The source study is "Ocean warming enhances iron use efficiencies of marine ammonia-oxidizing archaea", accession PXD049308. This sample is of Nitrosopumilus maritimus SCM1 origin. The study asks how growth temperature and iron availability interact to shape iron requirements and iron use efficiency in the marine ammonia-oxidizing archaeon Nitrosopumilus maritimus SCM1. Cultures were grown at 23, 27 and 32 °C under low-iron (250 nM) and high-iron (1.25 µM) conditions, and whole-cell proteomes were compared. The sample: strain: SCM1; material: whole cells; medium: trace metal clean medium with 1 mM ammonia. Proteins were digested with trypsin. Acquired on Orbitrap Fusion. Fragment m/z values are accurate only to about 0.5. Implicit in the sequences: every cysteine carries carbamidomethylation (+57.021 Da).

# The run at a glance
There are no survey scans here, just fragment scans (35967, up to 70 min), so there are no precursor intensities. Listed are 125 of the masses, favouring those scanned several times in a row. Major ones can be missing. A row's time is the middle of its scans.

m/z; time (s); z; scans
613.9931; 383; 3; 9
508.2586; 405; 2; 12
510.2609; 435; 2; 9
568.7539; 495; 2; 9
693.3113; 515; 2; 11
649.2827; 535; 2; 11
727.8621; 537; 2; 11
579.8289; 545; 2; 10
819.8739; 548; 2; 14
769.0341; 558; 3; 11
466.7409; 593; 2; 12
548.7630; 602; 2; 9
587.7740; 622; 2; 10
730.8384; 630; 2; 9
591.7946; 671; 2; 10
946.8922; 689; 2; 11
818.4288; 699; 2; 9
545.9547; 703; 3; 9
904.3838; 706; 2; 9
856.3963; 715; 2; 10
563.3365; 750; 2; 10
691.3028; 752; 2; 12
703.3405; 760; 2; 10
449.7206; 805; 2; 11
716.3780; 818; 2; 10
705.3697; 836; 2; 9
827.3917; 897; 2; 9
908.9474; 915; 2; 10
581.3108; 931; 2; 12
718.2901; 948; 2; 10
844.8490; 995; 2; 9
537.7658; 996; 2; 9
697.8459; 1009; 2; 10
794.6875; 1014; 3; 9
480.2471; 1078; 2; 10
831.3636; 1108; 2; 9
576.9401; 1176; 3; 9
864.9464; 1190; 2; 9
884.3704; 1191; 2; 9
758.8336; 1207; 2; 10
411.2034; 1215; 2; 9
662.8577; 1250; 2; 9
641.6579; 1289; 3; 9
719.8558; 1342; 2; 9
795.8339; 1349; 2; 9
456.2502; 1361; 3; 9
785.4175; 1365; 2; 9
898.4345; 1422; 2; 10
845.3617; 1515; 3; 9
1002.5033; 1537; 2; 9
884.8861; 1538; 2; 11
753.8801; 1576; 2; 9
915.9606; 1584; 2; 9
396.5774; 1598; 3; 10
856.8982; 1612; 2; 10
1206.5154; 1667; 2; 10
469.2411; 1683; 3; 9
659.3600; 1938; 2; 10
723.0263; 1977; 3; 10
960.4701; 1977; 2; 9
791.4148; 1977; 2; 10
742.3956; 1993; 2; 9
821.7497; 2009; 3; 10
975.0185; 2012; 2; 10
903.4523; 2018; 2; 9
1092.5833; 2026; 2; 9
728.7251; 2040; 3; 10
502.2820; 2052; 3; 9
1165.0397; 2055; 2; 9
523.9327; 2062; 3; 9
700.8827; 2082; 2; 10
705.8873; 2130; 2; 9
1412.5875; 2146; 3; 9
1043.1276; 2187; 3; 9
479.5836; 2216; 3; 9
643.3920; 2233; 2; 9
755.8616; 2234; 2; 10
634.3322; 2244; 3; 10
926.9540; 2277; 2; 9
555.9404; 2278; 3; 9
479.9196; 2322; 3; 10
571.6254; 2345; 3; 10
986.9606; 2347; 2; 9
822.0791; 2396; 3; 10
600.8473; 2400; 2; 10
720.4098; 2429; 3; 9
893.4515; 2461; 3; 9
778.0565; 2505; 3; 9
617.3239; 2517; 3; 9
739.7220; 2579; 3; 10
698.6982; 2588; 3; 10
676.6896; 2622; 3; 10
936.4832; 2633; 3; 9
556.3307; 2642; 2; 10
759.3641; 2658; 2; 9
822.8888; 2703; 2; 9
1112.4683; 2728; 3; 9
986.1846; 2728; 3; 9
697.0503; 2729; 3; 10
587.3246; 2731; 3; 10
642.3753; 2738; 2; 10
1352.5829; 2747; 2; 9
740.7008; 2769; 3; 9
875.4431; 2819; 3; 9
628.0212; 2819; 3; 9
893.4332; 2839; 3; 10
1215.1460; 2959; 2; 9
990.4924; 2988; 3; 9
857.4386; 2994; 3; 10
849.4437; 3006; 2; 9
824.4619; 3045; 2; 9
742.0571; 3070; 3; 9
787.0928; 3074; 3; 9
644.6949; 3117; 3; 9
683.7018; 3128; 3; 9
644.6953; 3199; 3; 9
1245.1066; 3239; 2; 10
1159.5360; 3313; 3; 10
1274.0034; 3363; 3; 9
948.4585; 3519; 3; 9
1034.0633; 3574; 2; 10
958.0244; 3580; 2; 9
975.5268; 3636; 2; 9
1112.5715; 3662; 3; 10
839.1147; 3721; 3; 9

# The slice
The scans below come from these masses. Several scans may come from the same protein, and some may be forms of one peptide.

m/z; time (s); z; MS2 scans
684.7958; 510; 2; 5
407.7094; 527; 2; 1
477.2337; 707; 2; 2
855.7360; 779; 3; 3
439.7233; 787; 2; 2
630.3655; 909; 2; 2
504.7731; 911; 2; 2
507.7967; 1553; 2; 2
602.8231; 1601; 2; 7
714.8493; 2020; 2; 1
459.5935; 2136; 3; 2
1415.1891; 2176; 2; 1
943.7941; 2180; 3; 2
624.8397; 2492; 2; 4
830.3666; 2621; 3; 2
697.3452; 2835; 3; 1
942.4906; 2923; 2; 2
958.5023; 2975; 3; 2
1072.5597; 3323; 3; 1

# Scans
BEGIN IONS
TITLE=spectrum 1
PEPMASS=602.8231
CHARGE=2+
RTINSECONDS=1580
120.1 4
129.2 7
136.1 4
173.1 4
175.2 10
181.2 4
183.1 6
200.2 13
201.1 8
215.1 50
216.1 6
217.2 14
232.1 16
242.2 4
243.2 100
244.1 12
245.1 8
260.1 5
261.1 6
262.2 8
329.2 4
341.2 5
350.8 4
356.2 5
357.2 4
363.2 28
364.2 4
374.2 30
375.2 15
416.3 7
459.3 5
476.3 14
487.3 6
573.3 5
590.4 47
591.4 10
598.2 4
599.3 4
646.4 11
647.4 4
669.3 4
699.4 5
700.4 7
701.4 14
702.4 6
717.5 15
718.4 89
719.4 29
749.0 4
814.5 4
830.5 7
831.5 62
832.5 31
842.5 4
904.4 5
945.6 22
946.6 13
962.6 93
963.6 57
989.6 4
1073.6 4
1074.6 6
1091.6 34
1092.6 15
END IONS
Sequence: IEMLQNLTSR
Assignment confidence: 0.99
Source protein: UDP-glucose/GDP-mannose dehydrogenase (Nmar_0094, A9A133)
Annotation: b2+ at 243.2; y8+ at 962.6; y6+ at 718.4; y7+ at 831.5; y8+ iso1 at 963.6; a2+ at 215.1; y5+ at 590.4; y9+ at 1091.6; y7+ iso1 at 832.5; b3+ at 374.2; y6+ iso1 at 719.4; y3+ at 363.2; y8-NH3+ at 945.6; y9+ iso1 at 1092.6; y6-NH3+ or a6+ at 701.4; y4+ at 476.3; y8-NH3+ iso1 at 946.6; y1+ at 175.2; y5+ iso1 at 591.4; y2+ at 262.2; y6-H2O+ at 700.4; y7++ at 416.3; y9-NH3+ at 1074.6; b4+ at 487.3; b3-H2O+ at 356.2; y5-NH3+ at 573.3; y9-H2O+ at 1073.6; b7+ at 842.5; y3+ iso1 at 364.2

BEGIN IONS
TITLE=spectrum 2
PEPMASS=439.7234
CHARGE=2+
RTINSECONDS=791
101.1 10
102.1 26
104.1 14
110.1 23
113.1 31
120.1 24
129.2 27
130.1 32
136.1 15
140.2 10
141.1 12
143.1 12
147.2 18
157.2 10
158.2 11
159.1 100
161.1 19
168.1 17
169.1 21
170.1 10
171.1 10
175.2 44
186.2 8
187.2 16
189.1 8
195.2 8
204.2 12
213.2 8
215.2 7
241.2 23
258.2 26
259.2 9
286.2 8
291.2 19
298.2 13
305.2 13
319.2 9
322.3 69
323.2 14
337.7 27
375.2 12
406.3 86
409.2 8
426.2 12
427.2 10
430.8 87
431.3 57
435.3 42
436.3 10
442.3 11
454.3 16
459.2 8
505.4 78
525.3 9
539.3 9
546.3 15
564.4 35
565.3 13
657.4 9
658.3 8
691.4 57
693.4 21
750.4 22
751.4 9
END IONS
Sequence: QGEEIFR
Assignment confidence: 0.99
Source protein: Uncharacterized protein (Nmar_0264, A9A332)
Annotation: precursor-H2O++ at 430.8; y2+ at 322.3; y1+ at 175.2; y3+ at 435.3; y4+ at 564.4; imm(F) at 120.1; y6+ at 750.4; y5+ at 693.4; b2-NH3+ at 169.1; b2-H2O+ at 168.1; y2-NH3+ at 305.2; b3-NH3+ at 298.2; y4+ iso1 at 565.3; b4-H2O+ at 426.2; a2+ or y1-NH3+ at 158.2; y1-H2O+ at 157.2; y3+ iso1 at 436.3; a1+ at 101.1; y6+ iso1 at 751.4; b5-H2O+ at 539.3; b2+ at 186.2

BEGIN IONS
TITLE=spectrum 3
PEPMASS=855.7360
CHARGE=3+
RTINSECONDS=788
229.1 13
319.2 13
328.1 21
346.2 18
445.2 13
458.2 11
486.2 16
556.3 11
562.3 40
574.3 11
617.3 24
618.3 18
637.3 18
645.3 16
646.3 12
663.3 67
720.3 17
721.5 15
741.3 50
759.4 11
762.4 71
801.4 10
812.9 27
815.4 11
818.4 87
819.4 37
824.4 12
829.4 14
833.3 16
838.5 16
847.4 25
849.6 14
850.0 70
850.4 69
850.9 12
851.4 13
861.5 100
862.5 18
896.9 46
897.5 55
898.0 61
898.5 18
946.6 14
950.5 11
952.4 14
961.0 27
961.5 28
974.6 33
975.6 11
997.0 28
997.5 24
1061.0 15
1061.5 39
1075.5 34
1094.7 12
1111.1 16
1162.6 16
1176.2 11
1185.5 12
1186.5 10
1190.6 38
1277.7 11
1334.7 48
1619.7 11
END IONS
Sequence: ESEVEAKPAEDFASEKPSAEDTAK
Assignment confidence: 0.99
Source protein: Uncharacterized protein (Nmar_0264, A9A332)
Annotation: y8+ at 818.4; precursor-H2O+++ at 850.0; y17++ at 896.9; y8+ iso1 at 819.4; y10+ at 1075.5; y18++ at 961.0; y15++ or y23+++ at 812.9; b3-H2O+ at 328.1; b3+ at 346.2; b6+ at 645.3; y11+ at 1162.6; y20++ at 1061.0; y9+ at 946.6; y3+ at 319.2; b4+ at 445.2; b11+ at 1185.5; b5-H2O+ at 556.3; b5+ at 574.3; b15+ at 1619.7; b11+ iso1 at 1186.5

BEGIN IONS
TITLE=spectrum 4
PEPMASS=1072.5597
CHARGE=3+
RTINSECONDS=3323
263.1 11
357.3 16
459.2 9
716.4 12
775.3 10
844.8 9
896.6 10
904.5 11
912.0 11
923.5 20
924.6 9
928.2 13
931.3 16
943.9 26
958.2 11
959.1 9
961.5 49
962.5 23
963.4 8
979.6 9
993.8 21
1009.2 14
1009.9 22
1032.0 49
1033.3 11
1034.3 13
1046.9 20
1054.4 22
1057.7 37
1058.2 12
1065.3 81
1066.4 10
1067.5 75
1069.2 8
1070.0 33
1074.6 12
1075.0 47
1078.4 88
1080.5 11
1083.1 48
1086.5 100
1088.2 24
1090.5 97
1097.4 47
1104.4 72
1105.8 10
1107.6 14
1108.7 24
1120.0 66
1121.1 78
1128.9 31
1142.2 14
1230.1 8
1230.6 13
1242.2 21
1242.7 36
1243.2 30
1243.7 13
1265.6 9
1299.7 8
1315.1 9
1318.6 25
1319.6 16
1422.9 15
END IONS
Sequence: SSVVFTLPTGFGGNNENISLLEHVTGLEVGK
Assignment confidence: 0.60
Source protein: UDP-glucose/GDP-mannose dehydrogenase (Nmar_0094, A9A133), if the peptide is right
Annotation: b19++ at 961.5; b21++ at 1075.0; b7-H2O+ at 716.4; a9+ at 904.5

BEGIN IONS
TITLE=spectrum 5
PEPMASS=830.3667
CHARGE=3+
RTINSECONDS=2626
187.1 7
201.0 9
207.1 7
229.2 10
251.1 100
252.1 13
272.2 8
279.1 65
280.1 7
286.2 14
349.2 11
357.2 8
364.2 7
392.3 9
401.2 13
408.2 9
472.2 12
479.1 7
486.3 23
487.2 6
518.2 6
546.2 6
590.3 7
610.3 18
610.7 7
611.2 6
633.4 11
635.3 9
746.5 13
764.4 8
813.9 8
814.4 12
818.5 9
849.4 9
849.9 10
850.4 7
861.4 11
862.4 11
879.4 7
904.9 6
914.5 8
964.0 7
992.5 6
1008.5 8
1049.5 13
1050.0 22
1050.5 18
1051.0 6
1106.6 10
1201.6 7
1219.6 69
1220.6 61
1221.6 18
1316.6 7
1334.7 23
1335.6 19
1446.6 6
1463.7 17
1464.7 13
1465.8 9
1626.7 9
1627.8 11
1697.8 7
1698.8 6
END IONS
Sequence: DYIGDVEAYEDPNFDLFHSDK
Assignment confidence: 0.99
Source protein: UDP-glucose/GDP-mannose dehydrogenase (Nmar_0094, A9A133)
Annotation: a2+ at 251.1; y10+ at 1219.6; b2+ at 279.1; y10+ iso1 at 1220.6; y11+ at 1334.7; y4+ at 486.3; y11+ iso1 at 1335.6; y10++ at 610.3; y12+ at 1463.7; y6+ at 746.5; y18++ at 1049.5; y12+ iso1 at 1464.7; y3+ at 349.2; y13+ iso1 at 1627.8; y7+ at 861.4; y5+ at 633.4; y14++ at 849.4; b3+ at 392.3; y13+ at 1626.7; a6+ at 635.3; a7+ at 764.4; y13++ at 813.9; y8+ at 1008.5; y14+ at 1697.8; y10-H2O+ at 1201.6; a3+ at 364.2; y11-H2O+ at 1316.6; y14+ iso1 at 1698.8; y15-H2O++ at 904.9; y4+ iso1 at 487.2; y12-NH3+ at 1446.6; b5-H2O+ at 546.2

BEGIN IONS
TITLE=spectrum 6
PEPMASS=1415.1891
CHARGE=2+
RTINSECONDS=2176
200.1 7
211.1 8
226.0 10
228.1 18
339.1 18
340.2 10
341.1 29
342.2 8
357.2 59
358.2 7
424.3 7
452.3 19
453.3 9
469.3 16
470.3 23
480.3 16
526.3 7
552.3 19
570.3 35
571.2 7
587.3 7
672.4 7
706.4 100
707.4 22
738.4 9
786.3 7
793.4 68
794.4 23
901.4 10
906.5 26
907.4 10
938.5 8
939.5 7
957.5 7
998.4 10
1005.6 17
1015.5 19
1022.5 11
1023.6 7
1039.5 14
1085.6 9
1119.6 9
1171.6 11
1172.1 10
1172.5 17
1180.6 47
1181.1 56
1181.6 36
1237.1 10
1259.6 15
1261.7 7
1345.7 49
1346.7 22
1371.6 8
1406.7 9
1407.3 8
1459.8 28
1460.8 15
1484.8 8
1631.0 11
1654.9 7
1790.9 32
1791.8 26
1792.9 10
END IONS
Sequence: QVEIPQDQTPAYNPENVLSPEFEGK
Assignment confidence: 0.99
Source protein: Uncharacterized protein (Nmar_0264, A9A332)
Annotation: y6+ at 706.4; y7+ at 793.4; b3+ at 357.2; y21++ at 1181.1; y12+ at 1345.7; y16+ at 1790.9; y13+ at 1459.8; y16+ iso1 at 1791.8; y8+ at 906.5; y7+ iso1 at 794.4; b4+ at 470.3; y12+ iso1 at 1346.7; y6+ iso1 at 707.4; b4-H2O+ at 452.3; b3-H2O+ at 339.1; b2+ at 228.1; y9+ at 1005.6; y4+ at 480.3; y13+ iso1 at 1460.8; b9+ at 1039.5; b9-NH3+ at 1022.5; y21-H2O++ at 1171.6; y22++ at 1237.1; y8+ iso1 at 907.4; y10+ at 1119.6; b8+ at 938.5; b13+ at 1484.8; b2-NH3+ at 211.1; a2+ at 200.1; b9-NH3+ iso1 at 1023.6; b3+ iso1 at 358.2

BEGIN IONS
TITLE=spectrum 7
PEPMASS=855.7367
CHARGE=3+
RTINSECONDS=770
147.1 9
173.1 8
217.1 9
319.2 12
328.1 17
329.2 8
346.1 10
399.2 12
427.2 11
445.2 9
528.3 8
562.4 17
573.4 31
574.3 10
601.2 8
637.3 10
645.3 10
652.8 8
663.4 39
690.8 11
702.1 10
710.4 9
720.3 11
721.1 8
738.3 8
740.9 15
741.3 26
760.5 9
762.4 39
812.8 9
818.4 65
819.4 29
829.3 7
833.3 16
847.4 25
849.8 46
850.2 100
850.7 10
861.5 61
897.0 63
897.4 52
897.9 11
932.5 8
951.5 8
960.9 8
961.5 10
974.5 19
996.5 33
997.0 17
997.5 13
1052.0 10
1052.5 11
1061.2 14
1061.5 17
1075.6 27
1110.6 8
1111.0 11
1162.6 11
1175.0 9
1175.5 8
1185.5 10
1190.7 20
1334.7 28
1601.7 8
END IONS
Same precursor as scan 3 and at about the same time. Recurring here: scan 3's b11+, y3+, y8+, y10+, y11+, y17++, y18++ and y20++.
Sequence: ESEVEAKPAEDFASEKPSAEDTAK
Assignment confidence: 0.99
Source protein: Uncharacterized protein (Nmar_0264, A9A332)
Annotation: y8+ at 818.4; y17++ at 897.0; precursor-H2O+++ at 849.8; y19++ at 996.5; y8+ iso1 at 819.4; y10+ at 1075.6; b3-H2O+ at 328.1; y21+++ at 740.9; y20++ at 1061.2; y3+ at 319.2; y11+ at 1162.6; y13++ at 690.8; b4-H2O+ at 427.2; b3+ at 346.1; y20-H2O++ at 1052.0; b6+ at 645.3; b11+ at 1185.5; b4+ at 445.2; b2+ at 217.1; y15++ or y23+++ at 812.8; y1+ at 147.1; y22++ at 1175.5; y18++ at 960.9; y21++ at 1110.6; b15-H2O+ at 1601.7

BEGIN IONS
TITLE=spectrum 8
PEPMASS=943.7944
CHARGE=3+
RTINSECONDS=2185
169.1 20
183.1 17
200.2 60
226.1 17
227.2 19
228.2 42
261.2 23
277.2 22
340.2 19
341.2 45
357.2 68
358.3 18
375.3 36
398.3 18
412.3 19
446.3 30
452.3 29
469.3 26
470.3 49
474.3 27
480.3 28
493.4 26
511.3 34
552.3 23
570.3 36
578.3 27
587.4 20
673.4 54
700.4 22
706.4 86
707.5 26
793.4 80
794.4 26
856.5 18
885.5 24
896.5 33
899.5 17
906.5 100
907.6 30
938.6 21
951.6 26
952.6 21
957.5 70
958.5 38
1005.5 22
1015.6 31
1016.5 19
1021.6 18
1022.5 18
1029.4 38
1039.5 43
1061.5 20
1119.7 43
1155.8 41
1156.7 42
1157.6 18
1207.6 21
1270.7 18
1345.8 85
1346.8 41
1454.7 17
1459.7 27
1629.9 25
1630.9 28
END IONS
The same neutral mass as scan 6, at another charge and at about the same time. The peaks in common include that scan's y4+, y6+, y7+, y8+, y9+, y10+, y12+ and y13+.
Sequence: QVEIPQDQTPAYNPENVLSPEFEGK
Assignment confidence: 0.99
Source protein: Uncharacterized protein (Nmar_0264, A9A332)
Annotation: y8+ at 906.5; y6+ at 706.4; y12+ at 1345.8; y7+ at 793.4; b3+ at 357.2; a2+ at 200.2; y12++ at 673.4; b4+ at 470.3; b9+ at 1039.5; y10+ at 1119.7; b2+ at 228.2; y12+ iso1 at 1346.8; y8+ iso1 at 907.6; b4-H2O+ at 452.3; y4+ at 480.3; y13+ at 1459.7; y6+ iso1 at 707.5; y7+ iso1 at 794.4; y9+ at 1005.5; b8+ at 938.6; b11+ at 1207.6; b3-NH3+ at 340.2; b3+ iso1 at 358.3; b9-H2O+ at 1021.6; b9-NH3+ at 1022.5

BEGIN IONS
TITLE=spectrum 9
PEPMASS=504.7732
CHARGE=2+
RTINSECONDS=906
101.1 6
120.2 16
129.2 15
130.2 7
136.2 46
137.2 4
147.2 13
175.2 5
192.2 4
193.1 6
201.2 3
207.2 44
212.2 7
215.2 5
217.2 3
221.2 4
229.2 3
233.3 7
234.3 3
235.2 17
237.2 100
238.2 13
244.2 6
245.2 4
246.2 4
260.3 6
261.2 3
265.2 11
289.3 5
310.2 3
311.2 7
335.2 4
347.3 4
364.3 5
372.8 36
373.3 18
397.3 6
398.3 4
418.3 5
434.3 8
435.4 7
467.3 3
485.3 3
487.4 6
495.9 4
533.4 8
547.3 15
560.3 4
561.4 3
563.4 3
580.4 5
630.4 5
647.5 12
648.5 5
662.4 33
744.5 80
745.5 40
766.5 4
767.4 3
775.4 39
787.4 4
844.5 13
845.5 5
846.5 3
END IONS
Sequence: TYPNVSSLK
Assignment confidence: 0.99
Source protein: UDP-glucose/GDP-mannose dehydrogenase (Nmar_0094, A9A133)
Annotation: a2+ at 237.2; y7+ at 744.5; imm(Y) at 136.2; y7+ iso1 at 745.5; y7++ at 372.8; b6+ at 662.4; y1-H2O+ at 129.2; a5+ at 547.3; y1+ at 147.2; b8-H2O+ at 844.5; y6+ at 647.5; b2+ at 265.2; y4+ at 434.3; y5+ at 533.4; y2+ at 260.3; y6+ iso1 at 648.5; y6-NH3+ at 630.4; y3+ at 347.3

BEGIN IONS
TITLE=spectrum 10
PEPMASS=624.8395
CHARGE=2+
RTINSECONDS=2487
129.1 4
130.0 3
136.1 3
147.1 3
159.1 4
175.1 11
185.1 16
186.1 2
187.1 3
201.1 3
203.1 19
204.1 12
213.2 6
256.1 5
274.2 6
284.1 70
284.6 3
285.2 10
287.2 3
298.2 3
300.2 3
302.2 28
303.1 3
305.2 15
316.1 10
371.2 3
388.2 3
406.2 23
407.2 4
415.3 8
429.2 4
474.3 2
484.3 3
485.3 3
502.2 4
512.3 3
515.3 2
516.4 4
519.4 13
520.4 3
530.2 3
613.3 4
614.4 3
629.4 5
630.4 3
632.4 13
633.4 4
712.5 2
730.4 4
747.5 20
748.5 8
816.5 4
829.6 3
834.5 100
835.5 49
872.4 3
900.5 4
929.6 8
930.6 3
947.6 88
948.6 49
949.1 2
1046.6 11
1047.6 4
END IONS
Sequence: DSVLSDLLTTGK
Assignment confidence: 0.99
Source protein: UDP-glucose/GDP-mannose dehydrogenase (Nmar_0094, A9A133)
Annotation: y8+ at 834.5; y9+ at 947.6; b3-H2O+ at 284.1; y8+ iso1 at 835.5; y9+ iso1 at 948.6; b3+ at 302.2; y4+ at 406.2; y7+ at 747.5; b2+ at 203.1; b2-H2O+ at 185.1; y3+ at 305.2; y6+ at 632.4; y5+ at 519.4; y10+ at 1046.6; a2+ at 175.1; y7+ iso1 at 748.5; b4+ at 415.3; y9-H2O+ at 929.6; a3+ at 274.2; y6+ iso1 at 633.4; y4+ iso1 at 407.2; y10+ iso1 at 1047.6; b5+ at 502.2; y1-H2O+ at 129.1; b7+ at 730.4; y8-H2O+ at 816.5; y2-NH3+ at 187.1; y5+ iso1 at 520.4; b5-H2O+ at 484.3; y3-H2O+ at 287.2; y1+ at 147.1; y4-H2O+ at 388.2; b7-H2O+ at 712.5

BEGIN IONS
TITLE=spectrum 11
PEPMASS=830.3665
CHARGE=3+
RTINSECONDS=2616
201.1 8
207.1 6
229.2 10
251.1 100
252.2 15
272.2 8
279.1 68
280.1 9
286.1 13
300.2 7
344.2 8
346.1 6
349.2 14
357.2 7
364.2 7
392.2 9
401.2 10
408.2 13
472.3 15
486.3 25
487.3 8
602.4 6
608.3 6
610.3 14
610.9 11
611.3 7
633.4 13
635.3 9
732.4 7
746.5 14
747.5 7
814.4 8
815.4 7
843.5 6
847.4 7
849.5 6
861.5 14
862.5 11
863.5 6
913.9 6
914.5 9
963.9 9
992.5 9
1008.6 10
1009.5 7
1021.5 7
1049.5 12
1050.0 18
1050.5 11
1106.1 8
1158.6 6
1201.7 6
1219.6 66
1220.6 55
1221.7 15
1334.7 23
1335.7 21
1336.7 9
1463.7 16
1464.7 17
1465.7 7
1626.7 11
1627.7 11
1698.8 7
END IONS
The same precursor as scan 5 and at about the same time. Recurring here: that scan's y8+, y10+, y10++, y11+, y12+, y13+, y14++ and y18++.
Sequence: DYIGDVEAYEDPNFDLFHSDK
Assignment confidence: 0.99
Source protein: UDP-glucose/GDP-mannose dehydrogenase (Nmar_0094, A9A133)
Annotation: a2+ at 251.1; b2+ at 279.1; y10+ at 1219.6; y10+ iso1 at 1220.6; y4+ at 486.3; y11+ at 1334.7; y11+ iso1 at 1335.7; y12+ at 1463.7; y3+ at 349.2; y10++ at 610.3; y7+ at 861.5; y6+ at 746.5; y5+ at 633.4; y18++ at 1049.5; y13+ at 1626.7; y13+ iso1 at 1627.7; y8+ at 1008.6; b3+ at 392.2; a6+ at 635.3; y4+ iso1 at 487.3; y19++ at 1106.1; y6+ iso1 at 747.5; y8+ iso1 at 1009.5; a3+ at 364.2; y14++ at 849.5; y10-H2O+ at 1201.7; y15++ at 913.9; y7-H2O+ at 843.5

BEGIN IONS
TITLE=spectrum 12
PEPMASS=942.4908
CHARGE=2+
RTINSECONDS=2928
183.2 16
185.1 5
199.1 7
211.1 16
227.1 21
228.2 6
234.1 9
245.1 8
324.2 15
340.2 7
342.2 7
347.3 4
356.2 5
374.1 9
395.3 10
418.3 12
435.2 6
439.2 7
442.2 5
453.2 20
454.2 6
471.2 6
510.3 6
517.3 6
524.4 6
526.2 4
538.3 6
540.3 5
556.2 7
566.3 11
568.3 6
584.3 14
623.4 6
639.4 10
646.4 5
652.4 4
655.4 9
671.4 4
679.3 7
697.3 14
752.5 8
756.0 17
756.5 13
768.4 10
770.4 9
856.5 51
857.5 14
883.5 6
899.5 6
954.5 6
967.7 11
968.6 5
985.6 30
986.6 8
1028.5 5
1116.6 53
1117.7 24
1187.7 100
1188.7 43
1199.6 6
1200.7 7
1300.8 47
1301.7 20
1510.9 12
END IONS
Sequence: EDEPLLAMEPIEVAISK
Assignment confidence: 0.99
Source protein: UDP-glucose/GDP-mannose dehydrogenase (Nmar_0094, A9A133)
Annotation: y11+ at 1187.7; y10+ at 1116.6; y8+ at 856.5; y12+ at 1300.8; y11+ iso1 at 1188.7; y9+ at 985.6; y10+ iso1 at 1117.7; b2-H2O+ at 227.1; y12+ iso1 at 1301.7; b4-H2O+ at 453.2; y14++ at 756.0; y8+ iso1 at 857.5; b5+ at 584.3; b6+ at 697.3; y14+ at 1510.9; y4+ at 418.3; b5-H2O+ at 566.3; y9-H2O+ at 967.7; b7+ at 768.4; b3+ at 374.1; y2+ at 234.1; y9+ iso1 at 986.6; b2+ at 245.1; a5+ at 556.2; b6-H2O+ at 679.3; y5+ at 517.3; b8+ at 899.5; b4+ at 471.2; b3-H2O+ at 356.2; y6+ at 646.4; b9+ at 1028.5; y3+ at 347.3

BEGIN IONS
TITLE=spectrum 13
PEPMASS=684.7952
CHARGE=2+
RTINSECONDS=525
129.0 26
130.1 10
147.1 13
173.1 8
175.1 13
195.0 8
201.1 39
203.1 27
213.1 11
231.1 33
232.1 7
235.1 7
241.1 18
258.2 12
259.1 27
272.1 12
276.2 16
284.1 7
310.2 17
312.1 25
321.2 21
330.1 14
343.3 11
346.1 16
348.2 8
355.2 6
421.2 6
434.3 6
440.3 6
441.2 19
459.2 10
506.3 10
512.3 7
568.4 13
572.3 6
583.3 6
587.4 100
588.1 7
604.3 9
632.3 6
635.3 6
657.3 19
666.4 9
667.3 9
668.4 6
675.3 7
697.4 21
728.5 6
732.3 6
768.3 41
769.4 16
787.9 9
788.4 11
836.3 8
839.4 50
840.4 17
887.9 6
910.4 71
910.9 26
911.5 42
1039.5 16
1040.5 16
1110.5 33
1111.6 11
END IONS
Sequence: EEAEAAAEEEYK
Assignment confidence: 0.99
Source protein: Uncharacterized protein (Nmar_0264, A9A332)
Annotation: y8+ at 910.4; y7+ at 839.4; y6+ at 768.3; a2+ at 231.1; y10+ at 1110.5; b2+ at 259.1; y1-H2O+ at 129.0; b3-H2O+ at 312.1; y5+ at 697.4; b4-H2O+ at 441.2; b2-H2O+ at 241.1; y2+ at 310.2; y7+ iso1 at 840.4; y9+ at 1039.5; y6+ iso1 at 769.4; b3+ at 330.1; y1+ at 147.1; y4+ at 568.4; y10+ iso1 at 1111.6; b4+ at 459.2; b5-H2O+ at 512.3; y3-H2O+ at 421.2; b6-H2O+ at 583.3

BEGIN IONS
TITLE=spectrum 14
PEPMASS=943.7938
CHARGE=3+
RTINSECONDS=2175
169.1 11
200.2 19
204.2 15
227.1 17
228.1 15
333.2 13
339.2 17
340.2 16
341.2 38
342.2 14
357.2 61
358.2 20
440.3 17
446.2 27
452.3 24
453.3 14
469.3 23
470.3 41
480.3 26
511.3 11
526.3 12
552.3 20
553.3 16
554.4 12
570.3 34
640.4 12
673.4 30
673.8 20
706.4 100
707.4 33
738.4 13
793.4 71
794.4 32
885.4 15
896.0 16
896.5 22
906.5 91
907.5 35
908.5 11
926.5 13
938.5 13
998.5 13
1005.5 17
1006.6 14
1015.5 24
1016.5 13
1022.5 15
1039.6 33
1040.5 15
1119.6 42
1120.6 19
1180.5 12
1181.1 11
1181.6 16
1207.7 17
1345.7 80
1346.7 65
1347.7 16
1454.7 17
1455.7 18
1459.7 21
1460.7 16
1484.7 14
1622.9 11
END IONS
Same precursor as scan 8 and at about the same time. The peaks in common include that scan's y6+, y7+, y8+, y9+, y10+, y12+, y12++ and y13+.
Sequence: QVEIPQDQTPAYNPENVLSPEFEGK
Assignment confidence: 0.99
Source protein: Uncharacterized protein (Nmar_0264, A9A332)
Annotation: y6+ at 706.4; y8+ at 906.5; y12+ at 1345.7; y7+ at 793.4; y12+ iso1 at 1346.7; b3+ at 357.2; y10+ at 1119.6; b4+ at 470.3; y8+ iso1 at 907.5; b9+ at 1039.6; y6+ iso1 at 707.4; y7+ iso1 at 794.4; y12++ at 673.4; y4+ at 480.3; b4-H2O+ at 452.3; y13+ at 1459.7; b3+ iso1 at 358.2; y10+ iso1 at 1120.6; a2+ at 200.2; b11+ at 1207.7; b3-H2O+ at 339.2; y9+ at 1005.5; y13+ iso1 at 1460.7; y16++ at 896.0; b9-NH3+ at 1022.5; b9+ iso1 at 1040.5; y2+ at 204.2; b13+ at 1484.7; y3+ at 333.2; b8+ at 938.5; y21++ at 1180.5; y14+ at 1622.9

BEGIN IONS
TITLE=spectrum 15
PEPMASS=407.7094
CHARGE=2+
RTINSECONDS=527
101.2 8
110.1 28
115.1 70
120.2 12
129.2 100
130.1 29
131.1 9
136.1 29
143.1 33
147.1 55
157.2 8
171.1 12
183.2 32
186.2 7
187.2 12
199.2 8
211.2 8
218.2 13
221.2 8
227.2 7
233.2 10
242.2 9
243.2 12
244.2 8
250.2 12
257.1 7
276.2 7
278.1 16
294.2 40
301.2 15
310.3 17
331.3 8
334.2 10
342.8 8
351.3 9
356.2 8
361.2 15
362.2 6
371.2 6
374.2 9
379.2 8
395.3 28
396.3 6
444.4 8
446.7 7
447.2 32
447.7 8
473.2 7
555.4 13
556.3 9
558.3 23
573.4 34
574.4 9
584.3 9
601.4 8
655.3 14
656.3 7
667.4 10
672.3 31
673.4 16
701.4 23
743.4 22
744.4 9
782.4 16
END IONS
Sequence: AANYTFK
Assignment confidence: 0.99
Source protein: Uncharacterized protein (Nmar_0264, A9A332)
Annotation: y1-H2O+ at 129.2; a2+ at 115.1; y1+ at 147.1; y2+ at 294.2; b2+ at 143.1; y5+ at 672.3; imm(Y) at 136.1; y3+ at 395.3; y4+ at 558.3; y6+ at 743.4; y5+ iso1 at 673.4; y5-NH3+ at 655.3; imm(F) at 120.2; y6+ iso1 at 744.4; b3+ at 257.1; y2-H2O+ at 276.2; y5-NH3+ iso1 at 656.3; y3+ iso1 at 396.3

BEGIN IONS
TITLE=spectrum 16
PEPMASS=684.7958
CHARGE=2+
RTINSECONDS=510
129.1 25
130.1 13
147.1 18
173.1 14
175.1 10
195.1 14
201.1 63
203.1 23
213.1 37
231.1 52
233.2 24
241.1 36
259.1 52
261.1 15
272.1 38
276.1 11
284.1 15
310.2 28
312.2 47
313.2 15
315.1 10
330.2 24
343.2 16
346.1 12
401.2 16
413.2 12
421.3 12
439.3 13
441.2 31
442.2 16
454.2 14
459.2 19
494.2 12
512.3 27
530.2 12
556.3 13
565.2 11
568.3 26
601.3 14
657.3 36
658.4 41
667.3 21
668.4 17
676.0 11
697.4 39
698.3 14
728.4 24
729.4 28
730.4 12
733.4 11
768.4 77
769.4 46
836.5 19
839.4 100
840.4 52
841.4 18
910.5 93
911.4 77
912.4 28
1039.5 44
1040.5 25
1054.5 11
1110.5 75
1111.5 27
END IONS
The same precursor as scan 13 and at about the same time. The peaks in common include that scan's y2+, y4+, y5+, y6+, y7+, y8+, y9+ and y10+.
Sequence: EEAEAAAEEEYK
Assignment confidence: 0.99
Source protein: Uncharacterized protein (Nmar_0264, A9A332)
Annotation: y7+ at 839.4; y8+ at 910.5; y6+ at 768.4; y10+ at 1110.5; b2+ at 259.1; y7+ iso1 at 840.4; a2+ at 231.1; b3-H2O+ at 312.2; y6+ iso1 at 769.4; y9+ at 1039.5; y5+ at 697.4; b2-H2O+ at 241.1; b4-H2O+ at 441.2; y2+ at 310.2; b5-H2O+ at 512.3; y10+ iso1 at 1111.5; y4+ at 568.3; y9+ iso1 at 1040.5; y1-H2O+ at 129.1; b3+ at 330.2; b4+ at 459.2; y1+ at 147.1; y5+ iso1 at 698.3; b6+ at 601.3; y3+ at 439.3; b5+ at 530.2; precursor-H2O++ at 676.0

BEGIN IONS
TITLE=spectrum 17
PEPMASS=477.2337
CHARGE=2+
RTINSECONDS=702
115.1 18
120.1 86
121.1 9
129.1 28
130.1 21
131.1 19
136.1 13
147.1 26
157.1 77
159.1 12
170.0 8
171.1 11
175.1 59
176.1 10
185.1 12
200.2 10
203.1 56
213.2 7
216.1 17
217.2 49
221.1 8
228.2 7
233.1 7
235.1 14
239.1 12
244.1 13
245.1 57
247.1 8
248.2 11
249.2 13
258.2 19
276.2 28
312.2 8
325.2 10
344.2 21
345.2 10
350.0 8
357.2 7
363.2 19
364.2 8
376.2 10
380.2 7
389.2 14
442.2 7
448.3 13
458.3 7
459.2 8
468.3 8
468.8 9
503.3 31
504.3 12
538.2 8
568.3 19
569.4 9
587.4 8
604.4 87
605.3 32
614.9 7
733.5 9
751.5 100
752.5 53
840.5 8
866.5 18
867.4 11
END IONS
Sequence: SDFTNIEK
Assignment confidence: 0.99
Source protein: UDP-glucose/GDP-mannose dehydrogenase (Nmar_0094, A9A133)
Annotation: y6+ at 751.5; y5+ at 604.4; imm(F) at 120.1; a2+ at 175.1; b2+ at 203.1; y6+ iso1 at 752.5; y5+ iso1 at 605.3; y4+ at 503.3; y1-H2O+ at 129.1; y2+ at 276.2; y1+ at 147.1; y2-H2O+ at 258.2; y7+ at 866.5; y3+ at 389.2; y4+ iso1 at 504.3; b2-H2O+ at 185.1; y7+ iso1 at 867.4; y6++ at 376.2; precursor-H2O++ at 468.3; y5-NH3+ at 587.4

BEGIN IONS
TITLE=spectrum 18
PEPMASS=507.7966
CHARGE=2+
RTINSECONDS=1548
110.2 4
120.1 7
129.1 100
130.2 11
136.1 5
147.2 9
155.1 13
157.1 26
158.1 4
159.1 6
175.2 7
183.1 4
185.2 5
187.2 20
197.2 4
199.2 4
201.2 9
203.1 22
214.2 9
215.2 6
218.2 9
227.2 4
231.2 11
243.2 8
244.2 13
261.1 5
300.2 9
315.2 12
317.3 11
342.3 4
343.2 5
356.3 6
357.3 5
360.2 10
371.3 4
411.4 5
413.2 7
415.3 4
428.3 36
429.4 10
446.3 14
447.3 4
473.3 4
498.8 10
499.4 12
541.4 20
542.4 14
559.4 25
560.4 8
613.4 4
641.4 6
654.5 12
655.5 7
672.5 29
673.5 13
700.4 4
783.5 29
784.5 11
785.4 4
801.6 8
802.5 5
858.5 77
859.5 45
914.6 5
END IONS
Sequence: GVGEILEVAK
Assignment confidence: 0.99
Source protein: Uncharacterized protein (Nmar_0264, A9A332)
Annotation: a2+ at 129.1; y8+ at 858.5; y8+ iso1 at 859.5; y4-H2O+ or a5+ at 428.3; y6+ at 672.5; y7-H2O+ at 783.5; b2+ at 157.1; y5+ at 559.4; y5-H2O+ or a6+ at 541.4; y4+ at 446.3; y6+ iso1 at 673.5; a4+ at 315.2; y6-H2O+ at 654.5; y3+ at 317.3; precursor-H2O++ at 498.8; y3-NH3+ at 300.2; b3+ at 214.2; y2+ at 218.2; y1+ at 147.2; y2-NH3+ at 201.2; y7+ at 801.6; y5+ iso1 at 560.4; b4+ at 343.2; y7+ iso1 at 802.5; y4+ iso1 at 447.3

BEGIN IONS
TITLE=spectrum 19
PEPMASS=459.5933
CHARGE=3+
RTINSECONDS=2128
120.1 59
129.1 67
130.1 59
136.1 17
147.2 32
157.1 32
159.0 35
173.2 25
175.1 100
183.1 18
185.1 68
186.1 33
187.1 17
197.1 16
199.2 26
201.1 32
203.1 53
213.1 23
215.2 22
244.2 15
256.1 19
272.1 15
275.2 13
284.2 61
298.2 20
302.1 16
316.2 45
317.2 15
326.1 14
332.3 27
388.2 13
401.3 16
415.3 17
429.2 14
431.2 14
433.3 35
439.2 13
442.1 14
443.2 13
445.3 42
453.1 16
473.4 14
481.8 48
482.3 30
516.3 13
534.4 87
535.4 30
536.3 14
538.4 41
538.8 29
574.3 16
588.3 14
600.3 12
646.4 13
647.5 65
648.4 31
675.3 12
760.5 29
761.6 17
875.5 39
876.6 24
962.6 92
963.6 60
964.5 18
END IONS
Against scan 10, this peptide measures about 128.09 Da heavier. Recurring here: scan 10's b2+, b3+, b4+ and y1+. Shifted by that mass: that scan's y3+ to 433.3 (y4+ here), y4+ to 534.4 (y5+ here), y5+ to 647.5 (y6+ here), y6+ to 760.5 (y7+ here), y7+ to 875.5 (y8+ here).
Sequence: DSVLSDLLTTGKK
Assignment confidence: 0.99
Source protein: UDP-glucose/GDP-mannose dehydrogenase (Nmar_0094, A9A133)
Annotation: a2+ at 175.1; y9+ at 962.6; y5+ at 534.4; b2-H2O+ at 185.1; y1-H2O+ at 129.1; y6+ at 647.5; b3-H2O+ at 284.2; y9+ iso1 at 963.6; b2+ at 203.1; y9++ at 481.8; y10++ at 538.4; y8+ at 875.5; y4+ at 433.3; y1+ at 147.2; y6+ iso1 at 648.4; y5+ iso1 at 535.4; y7+ at 760.5; y3+ at 332.3; y8+ iso1 at 876.6; b4+ at 415.3; y7+ iso1 at 761.6; b3+ at 302.1; y2+ at 275.2; y5-H2O+ at 516.3

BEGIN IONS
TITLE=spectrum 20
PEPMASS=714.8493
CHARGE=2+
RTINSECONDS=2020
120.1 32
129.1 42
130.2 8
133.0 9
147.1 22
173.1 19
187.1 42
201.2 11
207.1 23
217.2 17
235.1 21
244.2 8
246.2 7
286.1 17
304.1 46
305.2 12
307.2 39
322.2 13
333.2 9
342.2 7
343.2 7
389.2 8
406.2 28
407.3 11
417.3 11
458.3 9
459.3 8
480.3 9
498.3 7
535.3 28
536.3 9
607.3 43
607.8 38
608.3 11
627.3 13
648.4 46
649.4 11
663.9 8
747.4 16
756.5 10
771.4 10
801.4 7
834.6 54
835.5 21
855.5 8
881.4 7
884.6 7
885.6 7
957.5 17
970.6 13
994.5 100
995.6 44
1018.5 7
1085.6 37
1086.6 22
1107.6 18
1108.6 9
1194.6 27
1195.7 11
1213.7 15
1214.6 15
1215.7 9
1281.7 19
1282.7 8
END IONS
Sequence: FSSLCSVLEVCK
Assignment confidence: 0.99
Source protein: UDP-glucose/GDP-mannose dehydrogenase (Nmar_0094, A9A133)
Annotation: y8+ at 994.5; y7+ at 834.6; y5+ at 648.4; b3-H2O+ at 304.1; y8+ iso1 at 995.6; y1-H2O+ at 129.1; y2+ at 307.2; y4+ at 535.3; y3+ at 406.2; y10+ at 1194.6; a2+ at 207.1; y1+ at 147.1; y7+ iso1 at 835.5; b2+ at 235.1; y11+ at 1281.7; y9+ at 1107.6; b2-H2O+ at 217.2; y6+ at 747.4; b3+ at 322.2; y5+ iso1 at 649.4; b4-H2O+ at 417.3; y10+ iso1 at 1195.7; y9+ iso1 at 1108.6; y4+ iso1 at 536.3; y11+ iso1 at 1282.7; y3-NH3+ at 389.2

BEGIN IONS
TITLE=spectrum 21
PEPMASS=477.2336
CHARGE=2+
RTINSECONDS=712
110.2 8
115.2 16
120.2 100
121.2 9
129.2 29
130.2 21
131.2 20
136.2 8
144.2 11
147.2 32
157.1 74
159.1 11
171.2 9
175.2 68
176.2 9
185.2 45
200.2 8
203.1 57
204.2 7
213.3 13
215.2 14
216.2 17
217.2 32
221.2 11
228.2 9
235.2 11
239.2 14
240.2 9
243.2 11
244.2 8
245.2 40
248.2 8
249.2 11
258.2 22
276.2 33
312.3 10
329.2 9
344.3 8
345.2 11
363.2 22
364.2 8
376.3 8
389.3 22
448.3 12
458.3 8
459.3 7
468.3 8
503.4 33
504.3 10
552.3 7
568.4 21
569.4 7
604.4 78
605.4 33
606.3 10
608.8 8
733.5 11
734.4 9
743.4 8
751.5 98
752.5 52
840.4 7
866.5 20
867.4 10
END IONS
The same precursor as scan 17 and at about the same time. Shared peaks include scan 17's y1+, y2+, y3+, y4+, y5+, y6+, y6++ and y7+.
Sequence: SDFTNIEK
Assignment confidence: 0.99
Source protein: UDP-glucose/GDP-mannose dehydrogenase (Nmar_0094, A9A133)
Annotation: imm(F) at 120.2; y6+ at 751.5; y5+ at 604.4; a2+ at 175.2; b2+ at 203.1; y6+ iso1 at 752.5; y2+ at 276.2; y4+ at 503.4; y5+ iso1 at 605.4; y1+ at 147.2; y1-H2O+ at 129.2; y2-H2O+ at 258.2; y3+ at 389.3; y7+ at 866.5; y6-H2O+ at 733.5; y7+ iso1 at 867.4; y4+ iso1 at 504.3; y6++ at 376.3; precursor-H2O++ at 468.3

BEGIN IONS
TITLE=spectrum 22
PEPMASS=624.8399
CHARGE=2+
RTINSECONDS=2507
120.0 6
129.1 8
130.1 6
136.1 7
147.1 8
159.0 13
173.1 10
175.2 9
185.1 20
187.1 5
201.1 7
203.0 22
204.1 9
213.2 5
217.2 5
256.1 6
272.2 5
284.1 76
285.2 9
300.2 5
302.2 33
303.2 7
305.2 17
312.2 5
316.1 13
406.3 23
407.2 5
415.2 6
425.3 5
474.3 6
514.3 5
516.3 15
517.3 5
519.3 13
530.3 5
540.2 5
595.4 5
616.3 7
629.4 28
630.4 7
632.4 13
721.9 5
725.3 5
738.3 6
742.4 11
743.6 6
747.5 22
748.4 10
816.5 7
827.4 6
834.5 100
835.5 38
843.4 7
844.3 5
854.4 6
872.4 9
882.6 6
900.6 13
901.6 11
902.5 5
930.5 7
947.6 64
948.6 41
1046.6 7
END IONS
The same precursor as scan 10 and at about the same time. Shared peaks include that scan's y3+, y4+, y5+, y6+, y7+, y8+, y9+ and y10+.
Sequence: DSVLSDLLTTGK
Assignment confidence: 0.99
Source protein: UDP-glucose/GDP-mannose dehydrogenase (Nmar_0094, A9A133)
Annotation: y8+ at 834.5; b3-H2O+ at 284.1; y9+ at 947.6; y9+ iso1 at 948.6; y8+ iso1 at 835.5; b3+ at 302.2; y4+ at 406.3; b2+ at 203.0; y7+ at 747.5; b2-H2O+ at 185.1; y3+ at 305.2; y5+ at 519.3; y6+ at 632.4; y7+ iso1 at 748.4; a2+ at 175.2; y1+ at 147.1; y1-H2O+ at 129.1; y9-NH3+ at 930.5; b8+ at 843.4; y8-H2O+ at 816.5; y10+ at 1046.6; b4+ at 415.2; y2-NH3+ at 187.1; y4+ iso1 at 407.2

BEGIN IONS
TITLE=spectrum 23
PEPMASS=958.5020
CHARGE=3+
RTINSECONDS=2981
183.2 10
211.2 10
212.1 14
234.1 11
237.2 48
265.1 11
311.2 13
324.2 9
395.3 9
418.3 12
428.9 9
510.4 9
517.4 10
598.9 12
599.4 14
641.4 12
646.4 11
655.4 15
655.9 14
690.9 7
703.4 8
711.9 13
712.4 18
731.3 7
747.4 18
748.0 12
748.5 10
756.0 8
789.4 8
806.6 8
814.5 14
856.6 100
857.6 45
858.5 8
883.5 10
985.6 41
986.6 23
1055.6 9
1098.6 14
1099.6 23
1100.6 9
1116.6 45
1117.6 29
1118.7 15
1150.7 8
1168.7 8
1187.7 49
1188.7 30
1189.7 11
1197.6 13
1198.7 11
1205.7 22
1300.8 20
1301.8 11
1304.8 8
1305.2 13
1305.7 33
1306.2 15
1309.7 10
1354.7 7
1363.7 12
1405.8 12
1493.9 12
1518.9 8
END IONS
Relative to scan 12, this peptide measures about 989.52 Da heavier. Shared peaks include scan 12's y5+, y6+, y8+, y9+, y10+, y11+, y12+ and y14++. Shifted by that mass: scan 12's b3+ to 1363.7 (b12+ here).
Sequence: TYPNVSSLKEDEPLLAMEPIEVAISK
Assignment confidence: 0.90
Source protein: UDP-glucose/GDP-mannose dehydrogenase (Nmar_0094, A9A133)
Annotation: y8+ at 856.6; y11+ at 1187.7; a2+ at 237.2; y10+ at 1116.6; y8+ iso1 at 857.6; y9+ at 985.6; y11+ iso1 at 1188.7; y10+ iso1 at 1117.6; y10-NH3+ at 1099.6; y9+ iso1 at 986.6; y12+ at 1300.8; y10-H2O+ at 1098.6; y24++ at 1305.2; b12+ at 1363.7; y14-NH3+ at 1493.9; y4+ at 418.3; y6+ at 646.4; b2+ at 265.1; y2+ at 234.1; y12+ iso1 at 1301.8; y5+ at 517.4; y8++ at 428.9; y10-NH3+ iso1 at 1100.6; y14++ at 756.0

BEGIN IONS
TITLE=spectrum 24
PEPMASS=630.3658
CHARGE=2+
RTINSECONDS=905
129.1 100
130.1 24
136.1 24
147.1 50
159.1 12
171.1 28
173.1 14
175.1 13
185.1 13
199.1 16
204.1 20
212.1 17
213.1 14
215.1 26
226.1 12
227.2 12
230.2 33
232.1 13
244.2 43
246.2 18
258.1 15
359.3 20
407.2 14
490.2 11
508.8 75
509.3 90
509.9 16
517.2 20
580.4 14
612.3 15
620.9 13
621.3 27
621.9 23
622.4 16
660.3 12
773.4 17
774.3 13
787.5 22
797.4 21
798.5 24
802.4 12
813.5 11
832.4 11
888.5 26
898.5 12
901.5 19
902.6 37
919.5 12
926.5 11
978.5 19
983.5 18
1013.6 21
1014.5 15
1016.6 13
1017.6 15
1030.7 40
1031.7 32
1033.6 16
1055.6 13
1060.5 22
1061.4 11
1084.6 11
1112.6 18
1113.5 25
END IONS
Sequence: TKQDSDLIIVK
Assignment confidence: 0.99
Source protein: UDP-glucose/GDP-mannose dehydrogenase (Nmar_0094, A9A133)
Annotation: y1-H2O+ at 129.1; y1+ at 147.1; y9+ at 1030.7; y8+ at 902.6; b2+ at 230.2; y9+ iso1 at 1031.7; precursor-H2O++ at 621.3; b10+ at 1113.5; y7+ at 787.5; y9-NH3+ at 1013.6; y3+ at 359.3; b8+ at 901.5; y2+ at 246.2; b2-H2O+ at 212.1

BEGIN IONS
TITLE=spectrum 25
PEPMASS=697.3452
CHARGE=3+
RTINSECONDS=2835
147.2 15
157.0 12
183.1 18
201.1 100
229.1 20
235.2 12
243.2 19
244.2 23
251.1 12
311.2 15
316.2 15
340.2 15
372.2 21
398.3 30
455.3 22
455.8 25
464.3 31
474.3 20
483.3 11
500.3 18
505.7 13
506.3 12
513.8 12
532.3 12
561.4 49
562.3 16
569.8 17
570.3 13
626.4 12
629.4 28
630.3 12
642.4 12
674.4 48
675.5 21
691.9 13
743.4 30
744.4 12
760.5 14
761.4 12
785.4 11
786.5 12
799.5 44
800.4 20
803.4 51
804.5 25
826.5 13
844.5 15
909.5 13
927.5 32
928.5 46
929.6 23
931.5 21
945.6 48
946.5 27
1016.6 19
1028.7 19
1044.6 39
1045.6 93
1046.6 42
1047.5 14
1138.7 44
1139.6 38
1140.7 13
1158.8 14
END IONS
Sequence: DISYFYYPLEGIEQQPK
Assignment confidence: 0.99
Source protein: UDP-glucose/GDP-mannose dehydrogenase (Nmar_0094, A9A133)
Annotation: a2+ at 201.1; y8+ at 928.5; y10+ at 1138.7; y7+ at 799.5; y10+ iso1 at 1139.6; y5+ at 629.4; y2+ at 244.2; y8+ iso1 at 929.6; y3+ at 372.2; y15++ at 931.5; b2+ at 229.1; y7+ iso1 at 800.4; y4+ at 500.3; y10++ at 569.8; b3+ at 316.2; y1+ at 147.2; b5+ at 626.4; y5+ iso1 at 630.3; y4-NH3+ at 483.3

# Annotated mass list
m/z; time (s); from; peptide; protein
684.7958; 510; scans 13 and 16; EEAEAAAEEEYK; Uncharacterized protein (A9A332)
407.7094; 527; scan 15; AANYTFK; Uncharacterized protein (A9A332)
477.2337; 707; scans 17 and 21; SDFTNIEK; UDP-glucose/GDP-mannose dehydrogenase (A9A133)
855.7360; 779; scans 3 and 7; ESEVEAKPAEDFASEKPSAEDTAK; Uncharacterized protein (A9A332)
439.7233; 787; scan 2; QGEEIFR; Uncharacterized protein (A9A332)
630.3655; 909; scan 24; TKQDSDLIIVK; UDP-glucose/GDP-mannose dehydrogenase (A9A133)
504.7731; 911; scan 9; TYPNVSSLK; UDP-glucose/GDP-mannose dehydrogenase (A9A133)
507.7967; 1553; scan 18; GVGEILEVAK; Uncharacterized protein (A9A332)
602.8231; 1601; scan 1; IEMLQNLTSR; UDP-glucose/GDP-mannose dehydrogenase (A9A133)
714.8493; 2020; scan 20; FSSLCSVLEVCK; UDP-glucose/GDP-mannose dehydrogenase (A9A133)
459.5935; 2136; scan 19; DSVLSDLLTTGKK; UDP-glucose/GDP-mannose dehydrogenase (A9A133)
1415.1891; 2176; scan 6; QVEIPQDQTPAYNPENVLSPEFEGK; Uncharacterized protein (A9A332)
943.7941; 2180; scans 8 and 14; QVEIPQDQTPAYNPENVLSPEFEGK; Uncharacterized protein (A9A332)
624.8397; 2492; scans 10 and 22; DSVLSDLLTTGK; UDP-glucose/GDP-mannose dehydrogenase (A9A133)
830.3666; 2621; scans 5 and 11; DYIGDVEAYEDPNFDLFHSDK; UDP-glucose/GDP-mannose dehydrogenase (A9A133)
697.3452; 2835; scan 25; DISYFYYPLEGIEQQPK; UDP-glucose/GDP-mannose dehydrogenase (A9A133)
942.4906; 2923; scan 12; EDEPLLAMEPIEVAISK; UDP-glucose/GDP-mannose dehydrogenase (A9A133)
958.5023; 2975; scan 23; TYPNVSSLKEDEPLLAMEPIEVAISK; UDP-glucose/GDP-mannose dehydrogenase (A9A133)
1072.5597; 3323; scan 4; SSVVFTLPTGFGGNNENISLLEHVTGLEVGK (uncertain); UDP-glucose/GDP-mannose dehydrogenase (A9A133), if the peptide is right

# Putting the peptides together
- Scans 1, 5, 9, 10, 11, 12, 17, 19, 20, 21, 22, 23, 24 and 25: 11 peptides of UDP-glucose/GDP-mannose dehydrogenase (Nmar_0094, A9A133). These scans cover residues 49-74, 141-157, 167-179, 201-212, 310-319, 322-342 and 352-370 of its 379 residues. Scan 4 may belong here too.
- Scans 2, 3, 6, 7, 8, 13, 14, 15, 16 and 18: 6 peptides of Uncharacterized protein (Nmar_0264, A9A332). These scans cover residues 11-34, 80-91, 104-110, 112-118, 150-174 and 180-189 of its 243 residues.